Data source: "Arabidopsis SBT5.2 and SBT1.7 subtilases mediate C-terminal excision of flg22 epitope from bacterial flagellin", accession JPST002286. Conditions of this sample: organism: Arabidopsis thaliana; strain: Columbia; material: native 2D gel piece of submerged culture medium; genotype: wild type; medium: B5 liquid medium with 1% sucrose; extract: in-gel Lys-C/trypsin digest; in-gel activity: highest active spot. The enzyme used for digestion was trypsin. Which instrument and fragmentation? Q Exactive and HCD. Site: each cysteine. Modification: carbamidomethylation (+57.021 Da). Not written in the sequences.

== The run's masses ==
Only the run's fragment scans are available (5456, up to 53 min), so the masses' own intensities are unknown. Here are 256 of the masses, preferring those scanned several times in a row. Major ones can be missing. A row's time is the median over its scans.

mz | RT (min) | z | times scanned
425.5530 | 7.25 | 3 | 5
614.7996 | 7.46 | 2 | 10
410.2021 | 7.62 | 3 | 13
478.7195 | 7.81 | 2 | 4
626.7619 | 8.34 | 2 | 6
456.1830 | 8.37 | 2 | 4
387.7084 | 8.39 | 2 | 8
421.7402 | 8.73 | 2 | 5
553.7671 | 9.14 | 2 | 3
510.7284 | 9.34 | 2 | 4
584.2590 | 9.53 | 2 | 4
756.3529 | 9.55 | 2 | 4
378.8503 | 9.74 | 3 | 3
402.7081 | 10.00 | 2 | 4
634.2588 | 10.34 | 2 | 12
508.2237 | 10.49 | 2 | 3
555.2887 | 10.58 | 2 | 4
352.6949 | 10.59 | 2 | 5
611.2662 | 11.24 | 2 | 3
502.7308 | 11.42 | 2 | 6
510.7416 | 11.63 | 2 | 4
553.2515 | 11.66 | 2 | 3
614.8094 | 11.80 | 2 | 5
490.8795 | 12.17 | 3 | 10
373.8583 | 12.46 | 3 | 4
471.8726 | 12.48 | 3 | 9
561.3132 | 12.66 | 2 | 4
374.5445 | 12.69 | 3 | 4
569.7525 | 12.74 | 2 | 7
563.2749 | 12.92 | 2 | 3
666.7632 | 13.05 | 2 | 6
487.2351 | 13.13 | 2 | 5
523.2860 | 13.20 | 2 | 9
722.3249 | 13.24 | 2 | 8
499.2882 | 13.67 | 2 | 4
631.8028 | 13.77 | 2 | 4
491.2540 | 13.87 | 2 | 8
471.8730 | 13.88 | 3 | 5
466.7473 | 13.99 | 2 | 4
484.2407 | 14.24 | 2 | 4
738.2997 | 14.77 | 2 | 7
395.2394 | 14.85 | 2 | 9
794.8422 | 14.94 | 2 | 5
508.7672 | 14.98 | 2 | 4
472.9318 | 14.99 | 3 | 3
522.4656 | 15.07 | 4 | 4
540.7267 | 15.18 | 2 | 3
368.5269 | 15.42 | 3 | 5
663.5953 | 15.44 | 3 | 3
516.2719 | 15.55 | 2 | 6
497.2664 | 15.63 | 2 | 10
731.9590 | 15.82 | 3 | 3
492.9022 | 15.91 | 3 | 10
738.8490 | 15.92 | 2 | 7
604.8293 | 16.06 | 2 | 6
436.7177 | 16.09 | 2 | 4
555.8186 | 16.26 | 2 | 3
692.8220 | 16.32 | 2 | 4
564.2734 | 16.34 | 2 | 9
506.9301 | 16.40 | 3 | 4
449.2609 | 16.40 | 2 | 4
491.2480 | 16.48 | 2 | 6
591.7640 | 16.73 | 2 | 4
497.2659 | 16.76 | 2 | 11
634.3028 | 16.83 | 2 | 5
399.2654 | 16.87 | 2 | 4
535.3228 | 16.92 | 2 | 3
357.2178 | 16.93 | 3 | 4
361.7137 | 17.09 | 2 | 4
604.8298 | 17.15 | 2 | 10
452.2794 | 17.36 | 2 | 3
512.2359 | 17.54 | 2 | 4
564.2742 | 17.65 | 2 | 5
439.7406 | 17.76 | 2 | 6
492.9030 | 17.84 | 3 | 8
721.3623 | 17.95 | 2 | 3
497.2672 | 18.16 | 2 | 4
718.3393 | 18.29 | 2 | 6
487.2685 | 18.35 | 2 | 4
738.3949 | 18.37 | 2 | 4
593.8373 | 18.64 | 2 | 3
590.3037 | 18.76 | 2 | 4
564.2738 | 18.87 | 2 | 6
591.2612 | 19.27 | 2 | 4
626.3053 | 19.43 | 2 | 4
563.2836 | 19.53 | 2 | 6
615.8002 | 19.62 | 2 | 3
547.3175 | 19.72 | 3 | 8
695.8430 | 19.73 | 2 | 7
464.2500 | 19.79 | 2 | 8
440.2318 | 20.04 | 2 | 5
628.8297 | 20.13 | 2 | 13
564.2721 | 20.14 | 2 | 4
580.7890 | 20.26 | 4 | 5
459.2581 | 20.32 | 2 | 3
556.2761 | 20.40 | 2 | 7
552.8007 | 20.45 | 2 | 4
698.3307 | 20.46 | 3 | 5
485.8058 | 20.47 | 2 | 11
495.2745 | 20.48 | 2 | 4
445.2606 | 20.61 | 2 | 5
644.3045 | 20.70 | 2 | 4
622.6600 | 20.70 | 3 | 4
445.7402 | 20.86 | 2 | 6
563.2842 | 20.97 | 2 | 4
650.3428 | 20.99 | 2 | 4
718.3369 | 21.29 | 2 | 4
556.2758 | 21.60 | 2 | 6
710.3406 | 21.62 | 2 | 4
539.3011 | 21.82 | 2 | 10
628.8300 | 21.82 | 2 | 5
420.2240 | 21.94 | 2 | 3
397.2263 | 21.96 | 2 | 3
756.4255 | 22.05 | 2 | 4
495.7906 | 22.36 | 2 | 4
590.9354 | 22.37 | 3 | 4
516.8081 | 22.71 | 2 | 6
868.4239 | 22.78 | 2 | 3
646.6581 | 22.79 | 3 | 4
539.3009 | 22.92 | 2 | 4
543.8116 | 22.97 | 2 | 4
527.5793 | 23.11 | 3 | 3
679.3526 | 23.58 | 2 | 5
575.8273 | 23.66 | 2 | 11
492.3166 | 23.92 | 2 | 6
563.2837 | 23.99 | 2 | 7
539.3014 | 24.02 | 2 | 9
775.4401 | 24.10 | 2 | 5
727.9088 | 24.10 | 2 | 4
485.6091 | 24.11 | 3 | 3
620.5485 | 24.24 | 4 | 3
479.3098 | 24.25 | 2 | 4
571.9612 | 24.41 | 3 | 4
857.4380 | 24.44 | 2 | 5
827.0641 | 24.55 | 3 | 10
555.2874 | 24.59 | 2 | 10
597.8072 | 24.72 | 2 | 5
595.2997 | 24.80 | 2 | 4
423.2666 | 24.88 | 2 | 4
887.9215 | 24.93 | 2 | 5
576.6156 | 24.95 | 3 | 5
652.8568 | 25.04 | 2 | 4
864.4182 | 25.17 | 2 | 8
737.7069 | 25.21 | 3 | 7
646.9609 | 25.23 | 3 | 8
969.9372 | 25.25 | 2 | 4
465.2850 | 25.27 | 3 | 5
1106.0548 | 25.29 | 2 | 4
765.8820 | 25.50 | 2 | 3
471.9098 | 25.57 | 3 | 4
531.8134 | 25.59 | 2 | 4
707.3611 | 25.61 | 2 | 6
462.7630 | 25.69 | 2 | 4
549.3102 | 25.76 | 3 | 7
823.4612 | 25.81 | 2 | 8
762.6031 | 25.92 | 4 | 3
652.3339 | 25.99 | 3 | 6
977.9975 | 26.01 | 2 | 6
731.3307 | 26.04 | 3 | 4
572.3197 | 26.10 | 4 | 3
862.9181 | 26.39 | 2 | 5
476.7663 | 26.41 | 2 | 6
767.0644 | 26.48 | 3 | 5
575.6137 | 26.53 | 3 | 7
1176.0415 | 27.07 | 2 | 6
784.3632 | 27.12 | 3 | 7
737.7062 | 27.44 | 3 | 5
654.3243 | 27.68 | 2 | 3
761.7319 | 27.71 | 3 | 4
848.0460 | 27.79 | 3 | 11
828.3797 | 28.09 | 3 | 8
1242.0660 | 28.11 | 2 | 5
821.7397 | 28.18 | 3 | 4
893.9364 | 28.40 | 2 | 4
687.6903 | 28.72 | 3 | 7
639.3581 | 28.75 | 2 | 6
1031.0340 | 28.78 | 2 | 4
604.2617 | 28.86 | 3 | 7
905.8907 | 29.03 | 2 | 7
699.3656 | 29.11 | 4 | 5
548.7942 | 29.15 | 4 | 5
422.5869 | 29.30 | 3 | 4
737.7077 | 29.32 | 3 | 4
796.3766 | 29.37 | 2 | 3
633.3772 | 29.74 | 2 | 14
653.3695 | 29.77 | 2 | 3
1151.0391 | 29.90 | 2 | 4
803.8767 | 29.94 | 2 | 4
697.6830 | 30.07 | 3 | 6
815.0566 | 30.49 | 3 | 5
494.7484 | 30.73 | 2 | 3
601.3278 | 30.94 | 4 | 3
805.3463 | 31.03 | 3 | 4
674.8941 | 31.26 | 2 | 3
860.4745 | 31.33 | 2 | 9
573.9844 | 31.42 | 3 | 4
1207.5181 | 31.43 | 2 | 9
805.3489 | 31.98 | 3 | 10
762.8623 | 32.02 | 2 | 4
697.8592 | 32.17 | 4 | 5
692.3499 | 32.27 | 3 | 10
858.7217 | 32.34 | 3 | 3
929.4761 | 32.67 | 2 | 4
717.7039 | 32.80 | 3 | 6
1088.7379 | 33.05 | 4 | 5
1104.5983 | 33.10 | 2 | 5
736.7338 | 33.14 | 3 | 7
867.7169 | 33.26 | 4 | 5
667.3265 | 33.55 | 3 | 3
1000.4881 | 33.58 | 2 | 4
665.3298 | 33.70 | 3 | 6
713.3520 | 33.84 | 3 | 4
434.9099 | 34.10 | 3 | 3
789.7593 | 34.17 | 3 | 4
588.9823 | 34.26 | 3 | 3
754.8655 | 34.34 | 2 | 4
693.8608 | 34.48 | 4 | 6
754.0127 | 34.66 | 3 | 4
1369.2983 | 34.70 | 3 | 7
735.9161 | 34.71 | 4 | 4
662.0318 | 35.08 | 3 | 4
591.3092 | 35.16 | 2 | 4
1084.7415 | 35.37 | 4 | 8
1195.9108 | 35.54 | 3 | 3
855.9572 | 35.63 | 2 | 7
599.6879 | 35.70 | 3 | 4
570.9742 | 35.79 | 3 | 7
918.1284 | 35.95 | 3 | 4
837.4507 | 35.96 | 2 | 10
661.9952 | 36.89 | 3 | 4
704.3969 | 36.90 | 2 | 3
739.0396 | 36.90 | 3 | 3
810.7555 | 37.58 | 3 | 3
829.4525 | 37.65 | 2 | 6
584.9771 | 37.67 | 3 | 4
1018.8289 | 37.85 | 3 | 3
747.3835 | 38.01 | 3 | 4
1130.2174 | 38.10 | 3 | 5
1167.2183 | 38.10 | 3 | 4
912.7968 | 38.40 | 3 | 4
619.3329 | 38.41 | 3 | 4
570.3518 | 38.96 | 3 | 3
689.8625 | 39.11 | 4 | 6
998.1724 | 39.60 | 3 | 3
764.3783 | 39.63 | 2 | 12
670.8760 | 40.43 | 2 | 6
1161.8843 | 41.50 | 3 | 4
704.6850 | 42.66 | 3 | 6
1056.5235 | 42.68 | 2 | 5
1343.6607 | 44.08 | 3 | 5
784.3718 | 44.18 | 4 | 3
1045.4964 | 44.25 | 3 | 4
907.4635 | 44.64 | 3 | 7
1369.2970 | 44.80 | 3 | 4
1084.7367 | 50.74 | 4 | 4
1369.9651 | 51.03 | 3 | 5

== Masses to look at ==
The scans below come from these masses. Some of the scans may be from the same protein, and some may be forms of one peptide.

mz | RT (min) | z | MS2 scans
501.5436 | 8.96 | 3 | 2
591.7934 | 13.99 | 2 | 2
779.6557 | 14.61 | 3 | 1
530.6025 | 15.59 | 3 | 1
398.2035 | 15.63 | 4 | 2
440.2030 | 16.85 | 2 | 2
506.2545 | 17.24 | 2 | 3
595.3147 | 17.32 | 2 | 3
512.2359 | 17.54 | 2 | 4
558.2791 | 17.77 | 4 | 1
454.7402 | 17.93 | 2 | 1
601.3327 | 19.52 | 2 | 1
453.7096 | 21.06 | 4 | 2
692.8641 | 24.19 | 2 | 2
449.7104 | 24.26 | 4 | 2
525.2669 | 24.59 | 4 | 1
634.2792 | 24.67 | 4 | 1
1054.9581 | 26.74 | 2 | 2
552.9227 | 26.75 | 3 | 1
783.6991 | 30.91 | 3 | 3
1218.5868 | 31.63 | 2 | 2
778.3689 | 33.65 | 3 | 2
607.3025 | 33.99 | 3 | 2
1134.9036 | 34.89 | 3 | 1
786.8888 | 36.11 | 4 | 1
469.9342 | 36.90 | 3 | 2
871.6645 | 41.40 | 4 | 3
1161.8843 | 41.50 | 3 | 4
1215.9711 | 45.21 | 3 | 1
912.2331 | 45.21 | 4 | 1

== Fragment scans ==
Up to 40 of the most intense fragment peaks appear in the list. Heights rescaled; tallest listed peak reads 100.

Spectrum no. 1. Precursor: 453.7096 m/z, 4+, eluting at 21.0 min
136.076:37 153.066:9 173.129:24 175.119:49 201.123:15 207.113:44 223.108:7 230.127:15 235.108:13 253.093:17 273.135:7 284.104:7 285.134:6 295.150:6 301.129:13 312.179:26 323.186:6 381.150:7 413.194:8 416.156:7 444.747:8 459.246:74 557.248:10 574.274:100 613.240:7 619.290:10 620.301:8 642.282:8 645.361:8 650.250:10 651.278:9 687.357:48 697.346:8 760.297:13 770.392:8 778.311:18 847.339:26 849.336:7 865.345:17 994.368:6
Candidates:
* LSFYHDAGSM[Oxidation]IDFHR | 99%
Interpreted peaks: 175.12 (y1), 312.18 (y2), 459.25 (y3), 230.13 (y3++), 574.27 (y4), 687.36 (y5), 201.12 (b2), 295.15 (y2-NH3), 557.25 (y4-NH3), 770.39 (y6-CH4SO), 642.28 (y11-H2O++), 173.13 (a2), 207.11 (int(SF-CO)), 235.11 (int(SF)), 253.09 (int(HD)), 273.14 (int(YH-CO)), 285.13 (int(FH)), 301.13 (int(YH)), 381.15 (int(HDAG)), 416.16 (int(YHD)), 136.08 (imm. Y)

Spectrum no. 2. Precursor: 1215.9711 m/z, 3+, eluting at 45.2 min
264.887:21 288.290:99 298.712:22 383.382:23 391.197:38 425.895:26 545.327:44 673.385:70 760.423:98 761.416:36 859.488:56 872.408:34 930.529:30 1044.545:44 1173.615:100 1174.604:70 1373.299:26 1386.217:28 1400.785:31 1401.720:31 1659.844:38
Candidates:
* YINVGNEVKPSVGGFLLQAMQNIENAVSGAGLEVK | 60%
Interpreted peaks: 545.33 (y5), 673.39 (y7), 760.42 (y8), 859.49 (y9), 930.53 (y10), 1173.62 (y12), 1659.84 (y16), 391.20 (b3), 872.41 (b8-NH3)

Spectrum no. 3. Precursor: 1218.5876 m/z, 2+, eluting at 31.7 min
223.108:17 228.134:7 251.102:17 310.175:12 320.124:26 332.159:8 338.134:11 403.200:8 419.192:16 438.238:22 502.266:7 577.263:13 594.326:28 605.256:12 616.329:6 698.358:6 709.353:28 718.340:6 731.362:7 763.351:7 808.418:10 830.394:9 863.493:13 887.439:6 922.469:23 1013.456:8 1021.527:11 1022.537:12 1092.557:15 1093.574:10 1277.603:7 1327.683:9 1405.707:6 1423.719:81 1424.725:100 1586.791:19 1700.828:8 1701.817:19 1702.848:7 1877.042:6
Candidates:
* SYSVADLNYPSFAVNVDGVGAYK | 99%
Interpreted peaks: 310.18 (y2), 438.24 (y4), 594.33 (y6), 709.35 (y7), 808.42 (y8), 922.47 (y9), 1021.53 (y10), 1092.56 (y11), 1423.72 (y14), 1586.79 (y15), 1700.83 (y16), 251.10 (b2), 338.13 (b3), 1013.46 (b9), 1405.71 (y14-H2O), 320.12 (b3-H2O), 419.19 (b4-H2O), 605.26 (b6-H2O), 718.34 (b7-H2O), 223.11 (a2), 228.13 (int(LN)), 332.16 (int(PSF)), 502.27 (int(PSFAV)), 1022.54 (y10 iso1), 1424.73 (y14 iso1)

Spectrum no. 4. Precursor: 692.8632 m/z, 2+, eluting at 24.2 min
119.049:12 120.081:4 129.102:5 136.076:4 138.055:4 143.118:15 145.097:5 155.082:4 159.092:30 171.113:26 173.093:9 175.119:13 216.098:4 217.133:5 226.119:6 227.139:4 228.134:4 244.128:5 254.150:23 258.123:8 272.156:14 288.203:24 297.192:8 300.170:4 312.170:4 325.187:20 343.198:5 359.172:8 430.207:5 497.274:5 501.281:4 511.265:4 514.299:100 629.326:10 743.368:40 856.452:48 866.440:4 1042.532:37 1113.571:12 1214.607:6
Candidates:
* VATAWLNDPEIR | 99%
Interpreted peaks: 175.12 (y1), 288.20 (y2), 514.30 (y4), 629.33 (y5), 743.37 (y6), 856.45 (y7), 1042.53 (y8), 1113.57 (y9), 1214.61 (y10), 171.11 (b2), 343.20 (b4), 497.27 (y4-NH3), 254.15 (b3-H2O), 325.19 (b4-H2O), 511.27 (b5-H2O), 143.12 (a2), 145.10 (int(AT-CO)), 155.08 (int(AT-H2O)), 173.09 (int(AT)), 226.12 (int(ATA-H2O)), 228.13 (int(LN)), 244.13 (int(ATA)), 258.12 (int(AW)), 300.17 (int(WL)), 359.17 (int(TAW)), 430.21 (int(ATAW)), 159.09 (imm. W)

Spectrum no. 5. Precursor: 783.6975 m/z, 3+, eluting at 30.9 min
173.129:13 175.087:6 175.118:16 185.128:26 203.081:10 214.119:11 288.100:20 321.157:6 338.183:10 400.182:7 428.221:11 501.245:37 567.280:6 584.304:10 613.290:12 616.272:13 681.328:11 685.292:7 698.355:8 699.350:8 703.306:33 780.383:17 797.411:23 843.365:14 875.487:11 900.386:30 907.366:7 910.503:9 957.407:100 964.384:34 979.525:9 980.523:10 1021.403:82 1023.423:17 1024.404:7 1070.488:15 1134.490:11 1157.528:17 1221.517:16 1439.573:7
Candidates:
* AIADNVNVLSMSLGGGM[Oxidation]SDYYR | 99%
Interpreted peaks: 175.12 (y1), 338.18 (y2), 501.25 (y3), 616.27 (y4), 703.31 (y5), 907.37 (y7), 964.38 (y8), 1021.40 (y9), 1134.49 (y10), 1221.52 (y11), 185.13 (b2), 584.30 (b6), 698.36 (b7), 797.41 (b8), 910.50 (b9), 321.16 (y2-NH3), 685.29 (y5-H2O), 843.37 (y7-CH4SO), 900.39 (y8-CH4SO), 957.41 (y9-CH4SO), 1070.49 (y10-CH4SO), 1157.53 (y11-CH4SO), 567.28 (b6-NH3), 681.33 (b7-NH3), 780.38 (b8-NH3), 979.53 (b10-H2O), 214.12 (int(NV)), 400.18 (int(ADNV)), 980.52 (b10-H2O iso1)

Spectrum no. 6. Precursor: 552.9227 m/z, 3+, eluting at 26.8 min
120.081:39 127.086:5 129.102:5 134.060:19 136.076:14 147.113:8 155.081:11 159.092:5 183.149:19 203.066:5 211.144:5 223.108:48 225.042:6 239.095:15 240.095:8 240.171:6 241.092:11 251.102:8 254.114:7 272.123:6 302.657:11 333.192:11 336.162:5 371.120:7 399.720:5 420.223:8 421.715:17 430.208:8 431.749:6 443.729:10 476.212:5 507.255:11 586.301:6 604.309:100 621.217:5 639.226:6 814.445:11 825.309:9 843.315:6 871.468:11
Candidates:
* SYSDEGFGPIPSSWK | 99%
Interpreted peaks: 147.11 (y1), 333.19 (y2), 420.22 (y3), 507.26 (y4), 604.31 (y5), 302.66 (y5++), 814.45 (y7), 871.47 (y8), 251.10 (b2), 639.23 (b6), 843.32 (b8), 129.10 (y1-H2O), 586.30 (y5-H2O), 621.22 (b6-H2O), 825.31 (b8-H2O), 223.11 (a2), 127.09 (int(GP-CO)), 155.08 (int(GP)), 183.15 (int(PI-CO)), 203.07 (int(SD)), 211.14 (int(PI)), 254.11 (int(PSS-H2O)), 272.12 (int(PSS)), 120.08 (imm. F), 136.08 (imm. Y), 159.09 (imm. W)

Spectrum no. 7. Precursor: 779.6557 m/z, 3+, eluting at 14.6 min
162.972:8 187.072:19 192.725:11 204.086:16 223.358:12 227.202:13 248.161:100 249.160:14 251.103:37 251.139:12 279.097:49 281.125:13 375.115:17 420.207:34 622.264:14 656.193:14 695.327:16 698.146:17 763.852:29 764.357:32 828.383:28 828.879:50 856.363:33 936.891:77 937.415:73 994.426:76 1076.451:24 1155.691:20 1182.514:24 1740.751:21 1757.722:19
Candidates:
* ADYDGCETSRPTQSFSDGDTK | 99%
Interpreted peaks: 248.16 (y2), 420.21 (y4), 622.26 (y6), 856.36 (y8), 1182.51 (y11), 763.85 (y14++), 828.38 (y15++), 936.89 (y17++), 994.43 (y18++), 187.07 (b2), 251.10 (int(DY-CO)), 279.10 (int(DY)), 375.12 (int(SDGD)), 764.36 (y14++ iso1), 828.88 (y15++ iso1)

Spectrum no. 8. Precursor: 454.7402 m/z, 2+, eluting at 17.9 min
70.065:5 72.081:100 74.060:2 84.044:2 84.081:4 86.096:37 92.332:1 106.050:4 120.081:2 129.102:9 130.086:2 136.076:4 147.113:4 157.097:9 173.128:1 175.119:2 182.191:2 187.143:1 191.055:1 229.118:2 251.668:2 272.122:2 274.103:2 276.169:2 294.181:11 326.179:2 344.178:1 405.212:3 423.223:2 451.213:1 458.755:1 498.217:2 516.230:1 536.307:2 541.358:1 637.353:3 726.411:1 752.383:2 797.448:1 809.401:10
Candidates:
* VGDTLEFK | 99%
Interpreted peaks: 147.11 (y1), 294.18 (y2), 423.22 (y3), 536.31 (y4), 637.35 (y5), 752.38 (y6), 809.40 (y7), 157.10 (b2), 272.12 (b3), 130.09 (y1-NH3), 276.17 (y2-H2O), 405.21 (y3-H2O), 129.10 (a2), 274.10 (int(GDT)), 344.18 (int(TLE)), 72.08 (imm. V), 74.06 (imm. T), 84.04 (imm. E-H2O), 84.08 (imm. K-NH3), 86.10 (imm. L/I), 120.08 (imm. F)

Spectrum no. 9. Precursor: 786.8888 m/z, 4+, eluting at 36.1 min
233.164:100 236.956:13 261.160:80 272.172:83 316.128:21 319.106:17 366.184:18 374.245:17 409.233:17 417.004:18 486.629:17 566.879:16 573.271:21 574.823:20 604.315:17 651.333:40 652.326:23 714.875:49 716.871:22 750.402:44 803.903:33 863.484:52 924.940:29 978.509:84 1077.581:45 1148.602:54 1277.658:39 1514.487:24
Candidates:
* FLIFASDGLWEQMSNQEAVDIVQNHPR | 90%
Interpreted peaks: 272.17 (y2), 409.23 (y3), 651.33 (y5), 750.40 (y6), 863.48 (y7), 978.51 (y8), 1077.58 (y9), 1277.66 (y11), 803.90 (y14++), 261.16 (b2), 374.25 (b3), 924.94 (y16-NH3++), 233.16 (a2), 316.13 (int(WE))

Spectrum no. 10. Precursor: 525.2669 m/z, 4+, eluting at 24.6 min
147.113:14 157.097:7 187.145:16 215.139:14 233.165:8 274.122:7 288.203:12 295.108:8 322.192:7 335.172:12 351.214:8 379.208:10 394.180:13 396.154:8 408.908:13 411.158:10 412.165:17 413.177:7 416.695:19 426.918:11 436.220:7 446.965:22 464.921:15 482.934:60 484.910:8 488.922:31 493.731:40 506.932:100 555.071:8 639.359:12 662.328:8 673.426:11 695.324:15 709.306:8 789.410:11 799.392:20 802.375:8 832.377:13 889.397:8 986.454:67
Candidates:
* VGAIHFLCLTPGHCSLGMK | 90%
Interpreted peaks: 147.11 (y1), 335.17 (y3), 695.32 (y6), 832.38 (y7), 416.70 (y7++), 889.40 (y8), 986.45 (y9), 493.73 (y9++), 157.10 (b2), 802.38 (y14-NH3++), 379.21 (int(GAIH))

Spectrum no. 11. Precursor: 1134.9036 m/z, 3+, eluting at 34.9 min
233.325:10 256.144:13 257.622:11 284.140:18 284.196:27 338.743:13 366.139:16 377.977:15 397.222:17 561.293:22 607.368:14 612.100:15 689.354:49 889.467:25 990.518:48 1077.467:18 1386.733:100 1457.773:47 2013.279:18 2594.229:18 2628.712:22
Candidates:
* GILVSCSAGNAGPSSSSLSNVAPWITTVGAGTLDR | 60%
Interpreted peaks: 561.29 (y5), 689.35 (y7), 889.47 (y9), 990.52 (y10), 1386.73 (y13), 1457.77 (y14), 284.20 (b3), 256.14 (int(PW-CO)), 284.14 (int(PW)), 397.22 (int(PWI))

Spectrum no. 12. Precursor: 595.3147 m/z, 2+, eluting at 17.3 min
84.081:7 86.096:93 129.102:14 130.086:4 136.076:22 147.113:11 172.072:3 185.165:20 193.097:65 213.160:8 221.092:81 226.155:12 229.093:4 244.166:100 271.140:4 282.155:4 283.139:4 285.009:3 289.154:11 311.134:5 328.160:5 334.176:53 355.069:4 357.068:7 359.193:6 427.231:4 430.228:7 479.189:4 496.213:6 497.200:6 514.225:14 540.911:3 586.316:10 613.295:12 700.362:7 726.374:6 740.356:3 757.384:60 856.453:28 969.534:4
Candidates:
* GYLVGNGVADPK | 99%
Interpreted peaks: 147.11 (y1), 244.17 (y2), 359.19 (y3), 430.23 (y4), 586.32 (y6), 700.36 (y7), 757.38 (y8), 856.45 (y9), 969.53 (y10), 221.09 (b2), 334.18 (b3), 129.10 (y1-H2O), 130.09 (y1-NH3), 226.16 (y2-H2O), 740.36 (y8-NH3), 193.10 (a2), 172.07 (int(GN)), 185.17 (int(LV-CO)), 213.16 (int(LV)), 229.09 (int(GNG)), 271.14 (int(VGN)), 328.16 (int(VGNG)), 84.08 (imm. K-NH3), 86.10 (imm. L/I), 136.08 (imm. Y)

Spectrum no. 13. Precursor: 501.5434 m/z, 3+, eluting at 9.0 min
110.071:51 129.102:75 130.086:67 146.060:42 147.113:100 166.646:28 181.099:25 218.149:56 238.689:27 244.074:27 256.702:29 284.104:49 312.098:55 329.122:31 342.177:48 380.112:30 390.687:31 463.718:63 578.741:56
Candidates: not identified

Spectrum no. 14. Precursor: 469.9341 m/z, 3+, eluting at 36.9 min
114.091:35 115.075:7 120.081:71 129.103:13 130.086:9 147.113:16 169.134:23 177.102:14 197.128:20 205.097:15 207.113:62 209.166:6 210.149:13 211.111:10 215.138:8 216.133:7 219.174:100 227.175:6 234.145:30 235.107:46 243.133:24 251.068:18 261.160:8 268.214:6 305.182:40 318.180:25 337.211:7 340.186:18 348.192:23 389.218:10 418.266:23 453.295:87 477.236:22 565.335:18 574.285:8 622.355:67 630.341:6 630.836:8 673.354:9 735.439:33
Candidates:
* SFLEPVIGFLASK | 99%
Interpreted peaks: 147.11 (y1), 234.15 (y2), 305.18 (y3), 418.27 (y4), 565.34 (y5), 622.36 (y6), 735.44 (y7), 235.11 (b2), 348.19 (b3), 477.24 (b4), 574.29 (b5), 673.35 (b6), 129.10 (y1-H2O), 130.09 (y1-NH3), 216.13 (y2-H2O), 207.11 (a2), 169.13 (int(PV-CO)), 177.10 (int(GF-CO)), 197.13 (int(PV)), 205.10 (int(GF)), 215.14 (int(LE-CO)), 243.13 (int(LE)), 261.16 (int(FL)), 318.18 (int(IGF)), 340.19 (int(LEP)), 389.22 (int(GFLA)), 120.08 (imm. F)

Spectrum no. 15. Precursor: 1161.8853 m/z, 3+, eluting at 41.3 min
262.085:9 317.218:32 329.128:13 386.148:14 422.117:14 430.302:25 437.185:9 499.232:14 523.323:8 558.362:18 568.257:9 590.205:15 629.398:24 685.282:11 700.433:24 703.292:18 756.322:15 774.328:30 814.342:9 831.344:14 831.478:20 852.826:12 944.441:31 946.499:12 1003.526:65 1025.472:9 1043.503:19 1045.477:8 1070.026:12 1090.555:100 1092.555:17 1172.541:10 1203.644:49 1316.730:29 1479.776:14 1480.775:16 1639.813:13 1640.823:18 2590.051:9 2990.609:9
Candidates:
* TCCPALAGLVESSPQCLCYLLSGDMAAQLGIK | 99%
Interpreted peaks: 317.22 (y3), 430.30 (y4), 558.36 (y5), 629.40 (y6), 700.43 (y7), 831.48 (y8), 946.50 (y9), 1003.53 (y10), 1090.56 (y11), 1203.64 (y12), 1316.73 (y13), 1479.78 (y14), 1639.81 (y15), 262.09 (b2), 422.12 (b3), 590.21 (b5), 703.29 (b6), 774.33 (b7), 831.34 (b8), 944.44 (b9), 1043.50 (b10), 1172.54 (b11), 685.28 (b6-H2O), 756.32 (b7-H2O), 329.13 (int(CPA)), 386.15 (int(PQC)), 437.19 (int(LCY)), 499.23 (int(PQCL)), 523.32 (int(PALAGL)), 1480.78 (y14 iso1), 1640.82 (y15 iso1)

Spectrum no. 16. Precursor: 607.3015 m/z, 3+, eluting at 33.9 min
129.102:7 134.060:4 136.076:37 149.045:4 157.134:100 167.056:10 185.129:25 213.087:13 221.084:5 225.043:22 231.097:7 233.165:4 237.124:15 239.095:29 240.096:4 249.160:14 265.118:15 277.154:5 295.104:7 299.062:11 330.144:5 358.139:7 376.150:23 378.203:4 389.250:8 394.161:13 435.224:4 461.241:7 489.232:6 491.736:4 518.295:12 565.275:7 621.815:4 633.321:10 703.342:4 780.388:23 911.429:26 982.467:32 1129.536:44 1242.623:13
Candidates:
* AIETYIFAMFDENKK | 99%
Interpreted peaks: 389.25 (y3), 518.30 (y4), 633.32 (y5), 780.39 (y6), 911.43 (y7), 982.47 (y8), 491.74 (y8++), 1129.54 (y9), 565.28 (y9++), 1242.62 (y10), 621.82 (y10++), 703.34 (y11++), 185.13 (b2), 129.10 (y1-H2O), 157.13 (a2), 213.09 (int(ET-H2O)), 231.10 (int(ET)), 237.12 (int(TY-CO)), 249.16 (int(YI-CO)), 265.12 (int(TY)), 277.15 (int(YI)), 376.15 (int(ETY-H2O)), 378.20 (int(TYI)), 394.16 (int(ETY)), 136.08 (imm. Y)

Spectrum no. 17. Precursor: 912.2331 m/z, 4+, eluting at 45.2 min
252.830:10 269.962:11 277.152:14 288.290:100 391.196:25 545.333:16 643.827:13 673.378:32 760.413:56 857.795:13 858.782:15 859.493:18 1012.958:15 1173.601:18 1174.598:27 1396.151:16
Candidates:
* YINVGNEVKPSVGGFLLQAMQNIENAVSGAGLEVK | 60%
Interpreted peaks: 545.33 (y5), 673.38 (y7), 760.41 (y8), 859.49 (y9), 1173.60 (y12), 277.15 (b2), 391.20 (b3)

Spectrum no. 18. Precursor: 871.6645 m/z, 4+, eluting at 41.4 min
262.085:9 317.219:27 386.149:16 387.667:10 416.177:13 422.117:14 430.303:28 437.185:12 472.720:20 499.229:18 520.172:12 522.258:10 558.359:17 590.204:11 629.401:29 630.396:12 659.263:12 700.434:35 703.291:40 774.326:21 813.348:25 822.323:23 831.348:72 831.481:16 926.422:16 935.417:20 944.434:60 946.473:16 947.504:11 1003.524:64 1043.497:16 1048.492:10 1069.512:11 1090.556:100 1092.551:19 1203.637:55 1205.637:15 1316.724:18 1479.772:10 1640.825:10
The same neutral mass as scan 15, in a different charge state and at about the same time. Recurring here: scan 15's y6, y7, y8, y10, y11, y12, y13 and y14.
Candidates:
* TCCPALAGLVESSPQCLCYLLSGDMAAQLGIK | 99%
Interpreted peaks: 317.22 (y3), 430.30 (y4), 558.36 (y5), 629.40 (y6), 700.43 (y7), 831.48 (y8), 1003.52 (y10), 1090.56 (y11), 1203.64 (y12), 1316.72 (y13), 1479.77 (y14), 1069.51 (y19++), 262.09 (b2), 422.12 (b3), 590.20 (b5), 703.29 (b6), 774.33 (b7), 831.35 (b8), 944.43 (b9), 1043.50 (b10), 813.35 (b8-H2O), 926.42 (b9-H2O), 386.15 (int(PQC)), 437.19 (int(LCY)), 659.26 (int(PQCLC)), 822.32 (int(PQCLCY))

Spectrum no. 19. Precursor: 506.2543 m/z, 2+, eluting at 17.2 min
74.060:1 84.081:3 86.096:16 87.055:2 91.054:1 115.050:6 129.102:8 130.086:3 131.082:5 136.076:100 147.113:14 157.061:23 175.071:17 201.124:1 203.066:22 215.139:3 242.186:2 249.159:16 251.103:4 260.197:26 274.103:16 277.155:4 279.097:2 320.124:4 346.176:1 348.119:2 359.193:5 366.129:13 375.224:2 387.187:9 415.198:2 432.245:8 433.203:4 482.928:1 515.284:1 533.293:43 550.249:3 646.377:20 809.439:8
Candidates:
* SDYITGDIK | 99%
Interpreted peaks: 147.11 (y1), 260.20 (y2), 375.22 (y3), 432.25 (y4), 533.29 (y5), 646.38 (y6), 809.44 (y7), 203.07 (b2), 366.13 (b3), 129.10 (y1-H2O), 130.09 (y1-NH3), 242.19 (y2-H2O), 515.28 (y5-H2O), 348.12 (b3-H2O), 175.07 (a2), 215.14 (int(IT)), 249.16 (int(YI-CO)), 251.10 (int(DY-CO)), 274.10 (int(TGD)), 277.16 (int(YI)), 279.10 (int(DY)), 387.19 (int(ITGD)), 74.06 (imm. T), 84.08 (imm. K-NH3), 86.10 (imm. L/I), 136.08 (imm. Y)

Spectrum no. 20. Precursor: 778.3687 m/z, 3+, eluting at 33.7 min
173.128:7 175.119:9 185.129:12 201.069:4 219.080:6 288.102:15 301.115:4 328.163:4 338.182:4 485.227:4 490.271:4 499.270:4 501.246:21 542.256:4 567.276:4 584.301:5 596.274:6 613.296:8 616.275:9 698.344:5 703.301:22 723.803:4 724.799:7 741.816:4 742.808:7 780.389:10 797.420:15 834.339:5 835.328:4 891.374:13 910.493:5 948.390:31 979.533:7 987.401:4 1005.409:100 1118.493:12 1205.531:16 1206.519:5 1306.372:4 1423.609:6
Against scan 5, this peptide measures about 15.99 Da lighter. Recurring here: that scan's b7, b8, b9, y1, y2, y3, y4 and y5. Moved by the same mass: that scan's y7 to 891.37, y8 to 948.39, y9 to 1005.41, y10 to 1118.49, y11 to 1205.53.
Candidates:
* AIADNVNVLSMSLGGGMSDYYR | 99%
Interpreted peaks: 175.12 (y1), 338.18 (y2), 501.25 (y3), 616.28 (y4), 703.30 (y5), 834.34 (y6), 891.37 (y7), 948.39 (y8), 1005.41 (y9), 1118.49 (y10), 1205.53 (y11), 1423.61 (y13), 185.13 (b2), 485.23 (b5), 584.30 (b6), 698.34 (b7), 797.42 (b8), 910.49 (b9), 987.40 (y9-H2O), 567.28 (b6-NH3), 780.39 (b8-NH3), 979.53 (b10-H2O), 201.07 (int(SM-H2O)), 219.08 (int(SM)), 301.12 (int(ADN)), 328.16 (int(NVN))

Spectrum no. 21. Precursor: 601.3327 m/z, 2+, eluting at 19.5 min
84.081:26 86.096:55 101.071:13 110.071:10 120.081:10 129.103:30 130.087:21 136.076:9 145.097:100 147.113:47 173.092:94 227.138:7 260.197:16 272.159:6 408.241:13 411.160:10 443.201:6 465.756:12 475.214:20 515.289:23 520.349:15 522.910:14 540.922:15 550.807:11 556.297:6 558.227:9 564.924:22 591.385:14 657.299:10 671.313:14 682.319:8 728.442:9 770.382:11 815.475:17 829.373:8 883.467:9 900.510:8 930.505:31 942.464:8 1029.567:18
Candidates:
* TAVDSHAFLLK | 99%
Interpreted peaks: 147.11 (y1), 260.20 (y2), 520.35 (y4), 591.39 (y5), 728.44 (y6), 815.48 (y7), 408.24 (y7++), 930.51 (y8), 465.76 (y8++), 1029.57 (y9), 515.29 (y9++), 550.81 (y10++), 173.09 (b2), 272.16 (b3), 682.32 (b7), 829.37 (b8), 942.46 (b9), 129.10 (y1-H2O), 130.09 (y1-NH3), 145.10 (a2), 411.16 (int(DSHA)), 443.20 (int(SHAF)), 84.08 (imm. K-NH3), 86.10 (imm. L/I), 110.07 (imm. H), 120.08 (imm. F)

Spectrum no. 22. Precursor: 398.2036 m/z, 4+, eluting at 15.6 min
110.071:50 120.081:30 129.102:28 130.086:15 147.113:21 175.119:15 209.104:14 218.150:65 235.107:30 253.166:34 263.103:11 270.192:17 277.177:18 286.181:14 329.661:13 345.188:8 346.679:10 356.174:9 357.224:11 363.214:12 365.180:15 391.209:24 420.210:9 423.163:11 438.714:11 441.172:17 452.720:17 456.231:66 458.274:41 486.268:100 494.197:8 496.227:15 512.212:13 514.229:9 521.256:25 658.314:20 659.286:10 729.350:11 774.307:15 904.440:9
Candidates:
* LRSELDFAHTSDAK | 99%
Interpreted peaks: 147.11 (y1), 218.15 (y2), 420.21 (y4), 521.26 (y5), 658.31 (y6), 329.66 (y6++), 729.35 (y7), 365.18 (y7++), 438.71 (y8++), 496.23 (y9++), 270.19 (b2), 357.22 (b3), 486.27 (b4), 129.10 (y1-H2O), 130.09 (y1-NH3), 356.17 (y7-H2O++), 253.17 (b2-NH3), 458.27 (a4), 209.10 (int(AH)), 235.11 (int(DF-CO)), 263.10 (int(DF)), 441.17 (int(HTSD)), 110.07 (imm. H), 120.08 (imm. F)

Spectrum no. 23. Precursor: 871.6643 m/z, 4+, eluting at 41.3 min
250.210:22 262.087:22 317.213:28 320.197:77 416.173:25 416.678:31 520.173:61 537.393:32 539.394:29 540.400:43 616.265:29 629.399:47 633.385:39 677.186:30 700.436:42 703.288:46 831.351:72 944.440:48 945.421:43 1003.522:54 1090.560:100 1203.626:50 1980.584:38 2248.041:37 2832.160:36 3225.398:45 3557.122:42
The same precursor as scan 18 and at about the same time. The peaks in common include scan 18's b8, b9, y3, y6, y7, y10, y11 and y12.
Candidates:
* TCCPALAGLVESSPQCLCYLLSGDMAAQLGIK | 90%
Interpreted peaks: 317.21 (y3), 629.40 (y6), 700.44 (y7), 1003.52 (y10), 1090.56 (y11), 1203.63 (y12), 262.09 (b2), 703.29 (b6), 831.35 (b8), 944.44 (b9)

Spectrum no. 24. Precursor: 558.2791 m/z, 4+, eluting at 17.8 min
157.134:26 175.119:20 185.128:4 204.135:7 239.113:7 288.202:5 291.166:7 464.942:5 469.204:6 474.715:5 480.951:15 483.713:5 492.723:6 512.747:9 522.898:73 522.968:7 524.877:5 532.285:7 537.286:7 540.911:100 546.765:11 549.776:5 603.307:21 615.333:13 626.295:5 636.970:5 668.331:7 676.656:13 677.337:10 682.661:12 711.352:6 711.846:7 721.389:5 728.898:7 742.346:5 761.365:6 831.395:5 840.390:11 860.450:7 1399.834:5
Candidates:
* AIHTKEESEIGRWELCSGK | 90%
Interpreted peaks: 204.14 (y2), 291.17 (y3), 546.77 (y9++), 603.31 (y10++), 711.35 (y12++), 840.39 (y14++), 636.97 (y16+++), 682.66 (y17+++), 185.13 (b2), 157.13 (a2)

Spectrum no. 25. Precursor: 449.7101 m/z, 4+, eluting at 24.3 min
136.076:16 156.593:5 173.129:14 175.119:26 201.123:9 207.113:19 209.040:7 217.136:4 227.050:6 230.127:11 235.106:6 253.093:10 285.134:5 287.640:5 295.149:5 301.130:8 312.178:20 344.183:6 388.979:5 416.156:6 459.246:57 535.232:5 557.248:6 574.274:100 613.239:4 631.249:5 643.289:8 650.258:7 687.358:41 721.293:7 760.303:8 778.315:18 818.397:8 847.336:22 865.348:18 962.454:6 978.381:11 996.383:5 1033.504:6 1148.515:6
Compared with scan 1, the neutral mass is about 16.00 Da lighter. Shared peaks include that scan's b2, y1, y2, y3, y3++, y4 and y5.
Candidates:
* LSFYHDAGSMIDFHR | 99%
Interpreted peaks: 175.12 (y1), 312.18 (y2), 156.59 (y2++), 459.25 (y3), 230.13 (y3++), 574.27 (y4), 287.64 (y4++), 687.36 (y5), 344.18 (y5++), 818.40 (y6), 962.45 (y8), 1148.52 (y10), 643.29 (y11++), 201.12 (b2), 295.15 (y2-NH3), 557.25 (y4-NH3), 173.13 (a2), 207.11 (int(SF-CO)), 235.11 (int(SF)), 253.09 (int(HD)), 285.13 (int(FH)), 301.13 (int(YH)), 416.16 (int(YHD)), 535.23 (int(SFYH)), 136.08 (imm. Y)

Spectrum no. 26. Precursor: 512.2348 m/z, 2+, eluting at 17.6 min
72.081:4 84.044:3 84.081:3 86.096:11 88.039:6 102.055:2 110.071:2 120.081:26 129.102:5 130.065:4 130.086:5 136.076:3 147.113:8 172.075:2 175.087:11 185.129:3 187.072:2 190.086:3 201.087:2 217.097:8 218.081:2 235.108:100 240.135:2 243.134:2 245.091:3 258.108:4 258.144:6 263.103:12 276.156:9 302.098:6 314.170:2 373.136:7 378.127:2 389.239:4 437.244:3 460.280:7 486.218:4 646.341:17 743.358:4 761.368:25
Candidates:
* DFDGEALEK | 99%
Interpreted peaks: 147.11 (y1), 276.16 (y2), 389.24 (y3), 460.28 (y4), 646.34 (y6), 761.37 (y7), 263.10 (b2), 378.13 (b3), 129.10 (y1-H2O), 130.09 (y1-NH3), 258.14 (y2-H2O), 743.36 (y7-H2O), 245.09 (b2-H2O), 88.04 (a1), 235.11 (a2), 185.13 (int(AL)), 187.07 (int(GE)), 201.09 (int(EA)), 243.13 (int(LE)), 258.11 (int(GEA)), 302.10 (int(DGE)), 314.17 (int(EAL)), 373.14 (int(DGEA)), 84.04 (imm. E-H2O), 84.08 (imm. K-NH3), 86.10 (imm. L/I), 102.06 (imm. E), 120.08 (imm. F)

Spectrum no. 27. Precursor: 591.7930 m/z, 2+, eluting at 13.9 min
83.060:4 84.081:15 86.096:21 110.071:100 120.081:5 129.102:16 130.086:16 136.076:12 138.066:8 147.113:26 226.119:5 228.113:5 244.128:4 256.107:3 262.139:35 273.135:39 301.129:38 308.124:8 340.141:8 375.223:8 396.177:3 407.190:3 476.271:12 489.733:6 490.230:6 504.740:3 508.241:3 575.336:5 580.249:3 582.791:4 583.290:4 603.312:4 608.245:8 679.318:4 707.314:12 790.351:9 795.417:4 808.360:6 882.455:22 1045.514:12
Candidates:
* HYSGYVTIDK | 99%
Interpreted peaks: 147.11 (y1), 262.14 (y2), 375.22 (y3), 476.27 (y4), 575.34 (y5), 795.42 (y7), 882.46 (y8), 1045.51 (y9), 301.13 (b2), 608.25 (b5), 707.31 (b6), 808.36 (b7), 129.10 (y1-H2O), 130.09 (y1-NH3), 244.13 (y2-H2O), 790.35 (b7-H2O), 273.14 (a2), 580.25 (a5), 679.32 (a6), 582.79 (p-H2O++), 308.12 (int(YSG)), 407.19 (int(SGYV)), 84.08 (imm. K-NH3), 86.10 (imm. L/I), 110.07 (imm. H), 136.08 (imm. Y), 583.29 (p-H2O++ iso1)

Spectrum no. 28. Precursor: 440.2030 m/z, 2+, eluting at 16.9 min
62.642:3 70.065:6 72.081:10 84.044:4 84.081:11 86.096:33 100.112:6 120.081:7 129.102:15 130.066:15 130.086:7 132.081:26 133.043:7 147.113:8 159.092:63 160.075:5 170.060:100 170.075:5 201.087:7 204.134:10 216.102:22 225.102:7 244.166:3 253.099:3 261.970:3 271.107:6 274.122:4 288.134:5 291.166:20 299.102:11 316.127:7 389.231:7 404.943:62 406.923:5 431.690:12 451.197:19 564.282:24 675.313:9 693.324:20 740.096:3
Candidates:
* WELCSGK | 99%
Interpreted peaks: 147.11 (y1), 204.13 (y2), 291.17 (y3), 451.20 (y4), 564.28 (y5), 693.32 (y6), 316.13 (b2), 129.10 (y1-H2O), 130.09 (y1-NH3), 675.31 (y6-H2O), 288.13 (a2), 431.69 (p-NH3++), 84.04 (imm. E-H2O), 84.08 (imm. K-NH3), 86.10 (imm. L/I), 133.04 (imm. C(cam)), 159.09 (imm. W)

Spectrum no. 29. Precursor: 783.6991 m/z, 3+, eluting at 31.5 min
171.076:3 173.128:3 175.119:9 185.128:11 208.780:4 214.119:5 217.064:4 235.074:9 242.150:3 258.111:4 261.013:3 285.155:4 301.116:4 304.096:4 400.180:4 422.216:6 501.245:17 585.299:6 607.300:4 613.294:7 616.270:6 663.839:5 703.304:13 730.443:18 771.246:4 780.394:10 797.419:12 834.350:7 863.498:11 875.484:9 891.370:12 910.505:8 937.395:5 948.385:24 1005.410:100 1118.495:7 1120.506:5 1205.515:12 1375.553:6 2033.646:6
The same precursor as scan 5. A modification may sit on another residue here, which would move the fragments between the two sites. The peaks in common include that scan's b2, b8, b9, y1, y3, y4 and y5.
Candidates:
* AIADNVNVLSM[Oxidation]SLGGGMSDYYR | 99%
Interpreted peaks: 175.12 (y1), 501.25 (y3), 616.27 (y4), 703.30 (y5), 834.35 (y6), 891.37 (y7), 948.39 (y8), 1005.41 (y9), 1118.50 (y10), 1205.52 (y11), 185.13 (b2), 797.42 (b8), 910.51 (b9), 780.39 (b8-NH3), 214.12 (int(NV)), 217.06 (int(SM[Oxidation]-H2O)), 235.07 (int(SM[Oxidation])), 285.16 (int(LGGG)), 301.12 (int(ADN)), 400.18 (int(ADNV))

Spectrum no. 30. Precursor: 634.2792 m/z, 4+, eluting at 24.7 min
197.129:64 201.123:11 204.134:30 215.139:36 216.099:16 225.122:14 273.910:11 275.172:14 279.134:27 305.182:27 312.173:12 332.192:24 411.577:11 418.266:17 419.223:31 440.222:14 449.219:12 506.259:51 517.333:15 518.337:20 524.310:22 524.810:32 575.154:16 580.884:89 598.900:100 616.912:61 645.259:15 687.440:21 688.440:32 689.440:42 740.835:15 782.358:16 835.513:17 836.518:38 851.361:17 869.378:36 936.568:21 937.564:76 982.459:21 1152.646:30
Candidates: no confident match

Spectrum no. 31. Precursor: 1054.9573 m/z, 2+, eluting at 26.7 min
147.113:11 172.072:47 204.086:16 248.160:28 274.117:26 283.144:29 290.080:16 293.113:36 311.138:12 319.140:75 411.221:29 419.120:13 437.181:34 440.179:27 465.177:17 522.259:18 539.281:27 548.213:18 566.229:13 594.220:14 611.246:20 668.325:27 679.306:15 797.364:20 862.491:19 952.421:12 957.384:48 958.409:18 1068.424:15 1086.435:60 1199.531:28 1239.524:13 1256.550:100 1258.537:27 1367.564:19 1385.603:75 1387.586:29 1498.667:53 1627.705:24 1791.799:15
Candidates:
* GNFYEIEGLECEEQYTK | 99%
Interpreted peaks: 147.11 (y1), 248.16 (y2), 411.22 (y3), 539.28 (y4), 668.33 (y5), 797.36 (y6), 957.38 (y7), 1086.44 (y8), 1199.53 (y9), 1256.55 (y10), 1385.60 (y11), 1498.67 (y12), 1627.71 (y13), 172.07 (b2), 319.14 (b3), 611.25 (b5), 522.26 (y4-NH3), 1068.42 (y8-H2O), 1239.52 (y10-NH3), 1367.56 (y11-H2O), 465.18 (b4-NH3), 594.22 (b5-NH3), 283.14 (int(FY-CO)), 290.08 (int(EC)), 293.11 (int(YE)), 311.14 (int(FY)), 419.12 (int(ECE)), 440.18 (int(FYE))

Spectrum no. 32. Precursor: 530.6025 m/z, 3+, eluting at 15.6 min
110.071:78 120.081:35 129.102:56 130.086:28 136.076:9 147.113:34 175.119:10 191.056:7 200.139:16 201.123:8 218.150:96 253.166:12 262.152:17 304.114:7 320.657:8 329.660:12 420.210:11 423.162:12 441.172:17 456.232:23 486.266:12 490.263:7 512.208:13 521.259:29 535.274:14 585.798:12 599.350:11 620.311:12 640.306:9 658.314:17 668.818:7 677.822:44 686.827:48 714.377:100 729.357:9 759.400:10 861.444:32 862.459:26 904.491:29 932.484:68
The same neutral mass as scan 22, in a different charge state and at about the same time. Recurring here: that scan's b4, y1, y2, y4, y5, y6, y6++ and y7.
Candidates:
* LRSELDFAHTSDAK | 99%
Interpreted peaks: 147.11 (y1), 218.15 (y2), 420.21 (y4), 521.26 (y5), 658.31 (y6), 329.66 (y6++), 729.36 (y7), 486.27 (b4), 599.35 (b5), 714.38 (b6), 861.44 (b7), 932.48 (b8), 535.27 (b9++), 585.80 (b10++), 686.83 (b12++), 129.10 (y1-H2O), 130.09 (y1-NH3), 200.14 (y2-H2O), 201.12 (y2-NH3), 640.31 (y6-H2O), 320.66 (y6-H2O++), 253.17 (b2-NH3), 620.31 (b11-H2O++), 677.82 (b12-H2O++), 904.49 (a8), 304.11 (int(TSD)), 441.17 (int(HTSD)), 110.07 (imm. H), 120.08 (imm. F)

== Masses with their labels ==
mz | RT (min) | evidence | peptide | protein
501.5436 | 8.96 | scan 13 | unknown | -
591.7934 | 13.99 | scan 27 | HYSGYVTIDK | SCPL20
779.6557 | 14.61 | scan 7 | ADYDGCETSRPTQSFSDGDTK | Phytocyanin domain-containing protein (A0A384K8C2)
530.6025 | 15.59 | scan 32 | LRSELDFAHTSDAK | PDIL1-1
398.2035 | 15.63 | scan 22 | LRSELDFAHTSDAK | PDIL1-1
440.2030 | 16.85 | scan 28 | WELCSGK | SCPL20
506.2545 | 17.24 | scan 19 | SDYITGDIK | SCPL20
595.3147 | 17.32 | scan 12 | GYLVGNGVADPK | SCPL20
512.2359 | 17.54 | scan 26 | DFDGEALEK | PDIL1-1
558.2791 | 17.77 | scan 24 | AIHTKEESEIGRWELCSGK | SCPL20
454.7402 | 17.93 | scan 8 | VGDTLEFK | Phytocyanin domain-containing protein (A0A384K8C2)
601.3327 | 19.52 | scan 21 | TAVDSHAFLLK | SCPL20
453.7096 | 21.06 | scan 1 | LSFYHDAGSM[Oxidation]IDFHR | SCPL20
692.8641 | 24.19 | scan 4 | VATAWLNDPEIR | SCPL20
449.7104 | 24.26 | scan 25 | LSFYHDAGSMIDFHR | SCPL20
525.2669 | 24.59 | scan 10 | VGAIHFLCLTPGHCSLGMK | Phytocyanin domain-containing protein (A0A384K8C2)
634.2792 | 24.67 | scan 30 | unknown | -
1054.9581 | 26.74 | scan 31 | GNFYEIEGLECEEQYTK | SCPL20
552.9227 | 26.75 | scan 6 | SYSDEGFGPIPSSWK | SBT1.7
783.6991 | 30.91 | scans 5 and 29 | AIADNVNVLSMSLGGGM[Oxidation]SDYYR | SBT1.7
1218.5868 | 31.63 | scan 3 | SYSVADLNYPSFAVNVDGVGAYK | SBT1.7
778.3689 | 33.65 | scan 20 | AIADNVNVLSMSLGGGMSDYYR | SBT1.7
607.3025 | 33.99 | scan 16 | AIETYIFAMFDENKK | BG2
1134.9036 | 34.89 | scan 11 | GILVSCSAGNAGPSSSSLSNVAPWITTVGAGTLDR (uncertain) | SBT1.7, if the peptide is right
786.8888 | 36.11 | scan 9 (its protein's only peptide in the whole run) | FLIFASDGLWEQMSNQEAVDIVQNHPR | PP2C46 (rests on one peptide)
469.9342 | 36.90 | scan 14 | SFLEPVIGFLASK | BG2
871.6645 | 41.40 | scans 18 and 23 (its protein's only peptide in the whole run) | TCCPALAGLVESSPQCLCYLLSGDMAAQLGIK | LTPG2 (rests on one peptide)
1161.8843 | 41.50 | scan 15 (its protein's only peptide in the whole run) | TCCPALAGLVESSPQCLCYLLSGDMAAQLGIK | LTPG2 (rests on one peptide)
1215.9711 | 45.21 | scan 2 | YINVGNEVKPSVGGFLLQAMQNIENAVSGAGLEVK (uncertain) | BG2, if the peptide is right
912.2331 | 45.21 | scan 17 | YINVGNEVKPSVGGFLLQAMQNIENAVSGAGLEVK (uncertain) | BG2, if the peptide is right

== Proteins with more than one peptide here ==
- Scans 1, 4, 12, 19, 21, 24, 25, 27, 28 and 31: 9 peptides of Serine carboxypeptidase-like 20 (SCPL20, Q8L7B2, Arabidopsis thaliana). These scans cover residues 49-58, 148-167, 215-226, 256-272, 358-369 and 371-404 of its 497 residues.
- Scans 3, 5, 6, 20 and 29: 3 peptides of Subtilisin-like protease SBT1.7 (SBT1.7, O65351, Arabidopsis thaliana). These scans cover residues 148-162, 270-291 and 652-674 of its 757 residues. Scan 11 may belong here too.
- Scans 7, 8 and 10: 3 peptides of Phytocyanin domain-containing protein (At3g60270, A0A384K8C2, Arabidopsis thaliana). These scans cover residues 51-58, 71-91 and 97-115 of its 187 residues.
- Scans 14 and 16: 2 peptides of Glucan endo-1,3-beta-glucosidase, acidic isoform (BG2, P33157, Arabidopsis thaliana). These scans cover residues 180-192 and 301-315 of its 339 residues. Scans 2 and 17 may belong here too.
- Scans 22, 26 and 32: 2 peptides of Protein disulfide isomerase-like 1-1 (PDIL1-1, Q9XI01, Arabidopsis thaliana). These scans cover residues 186-199 and 228-236 of its 501 residues.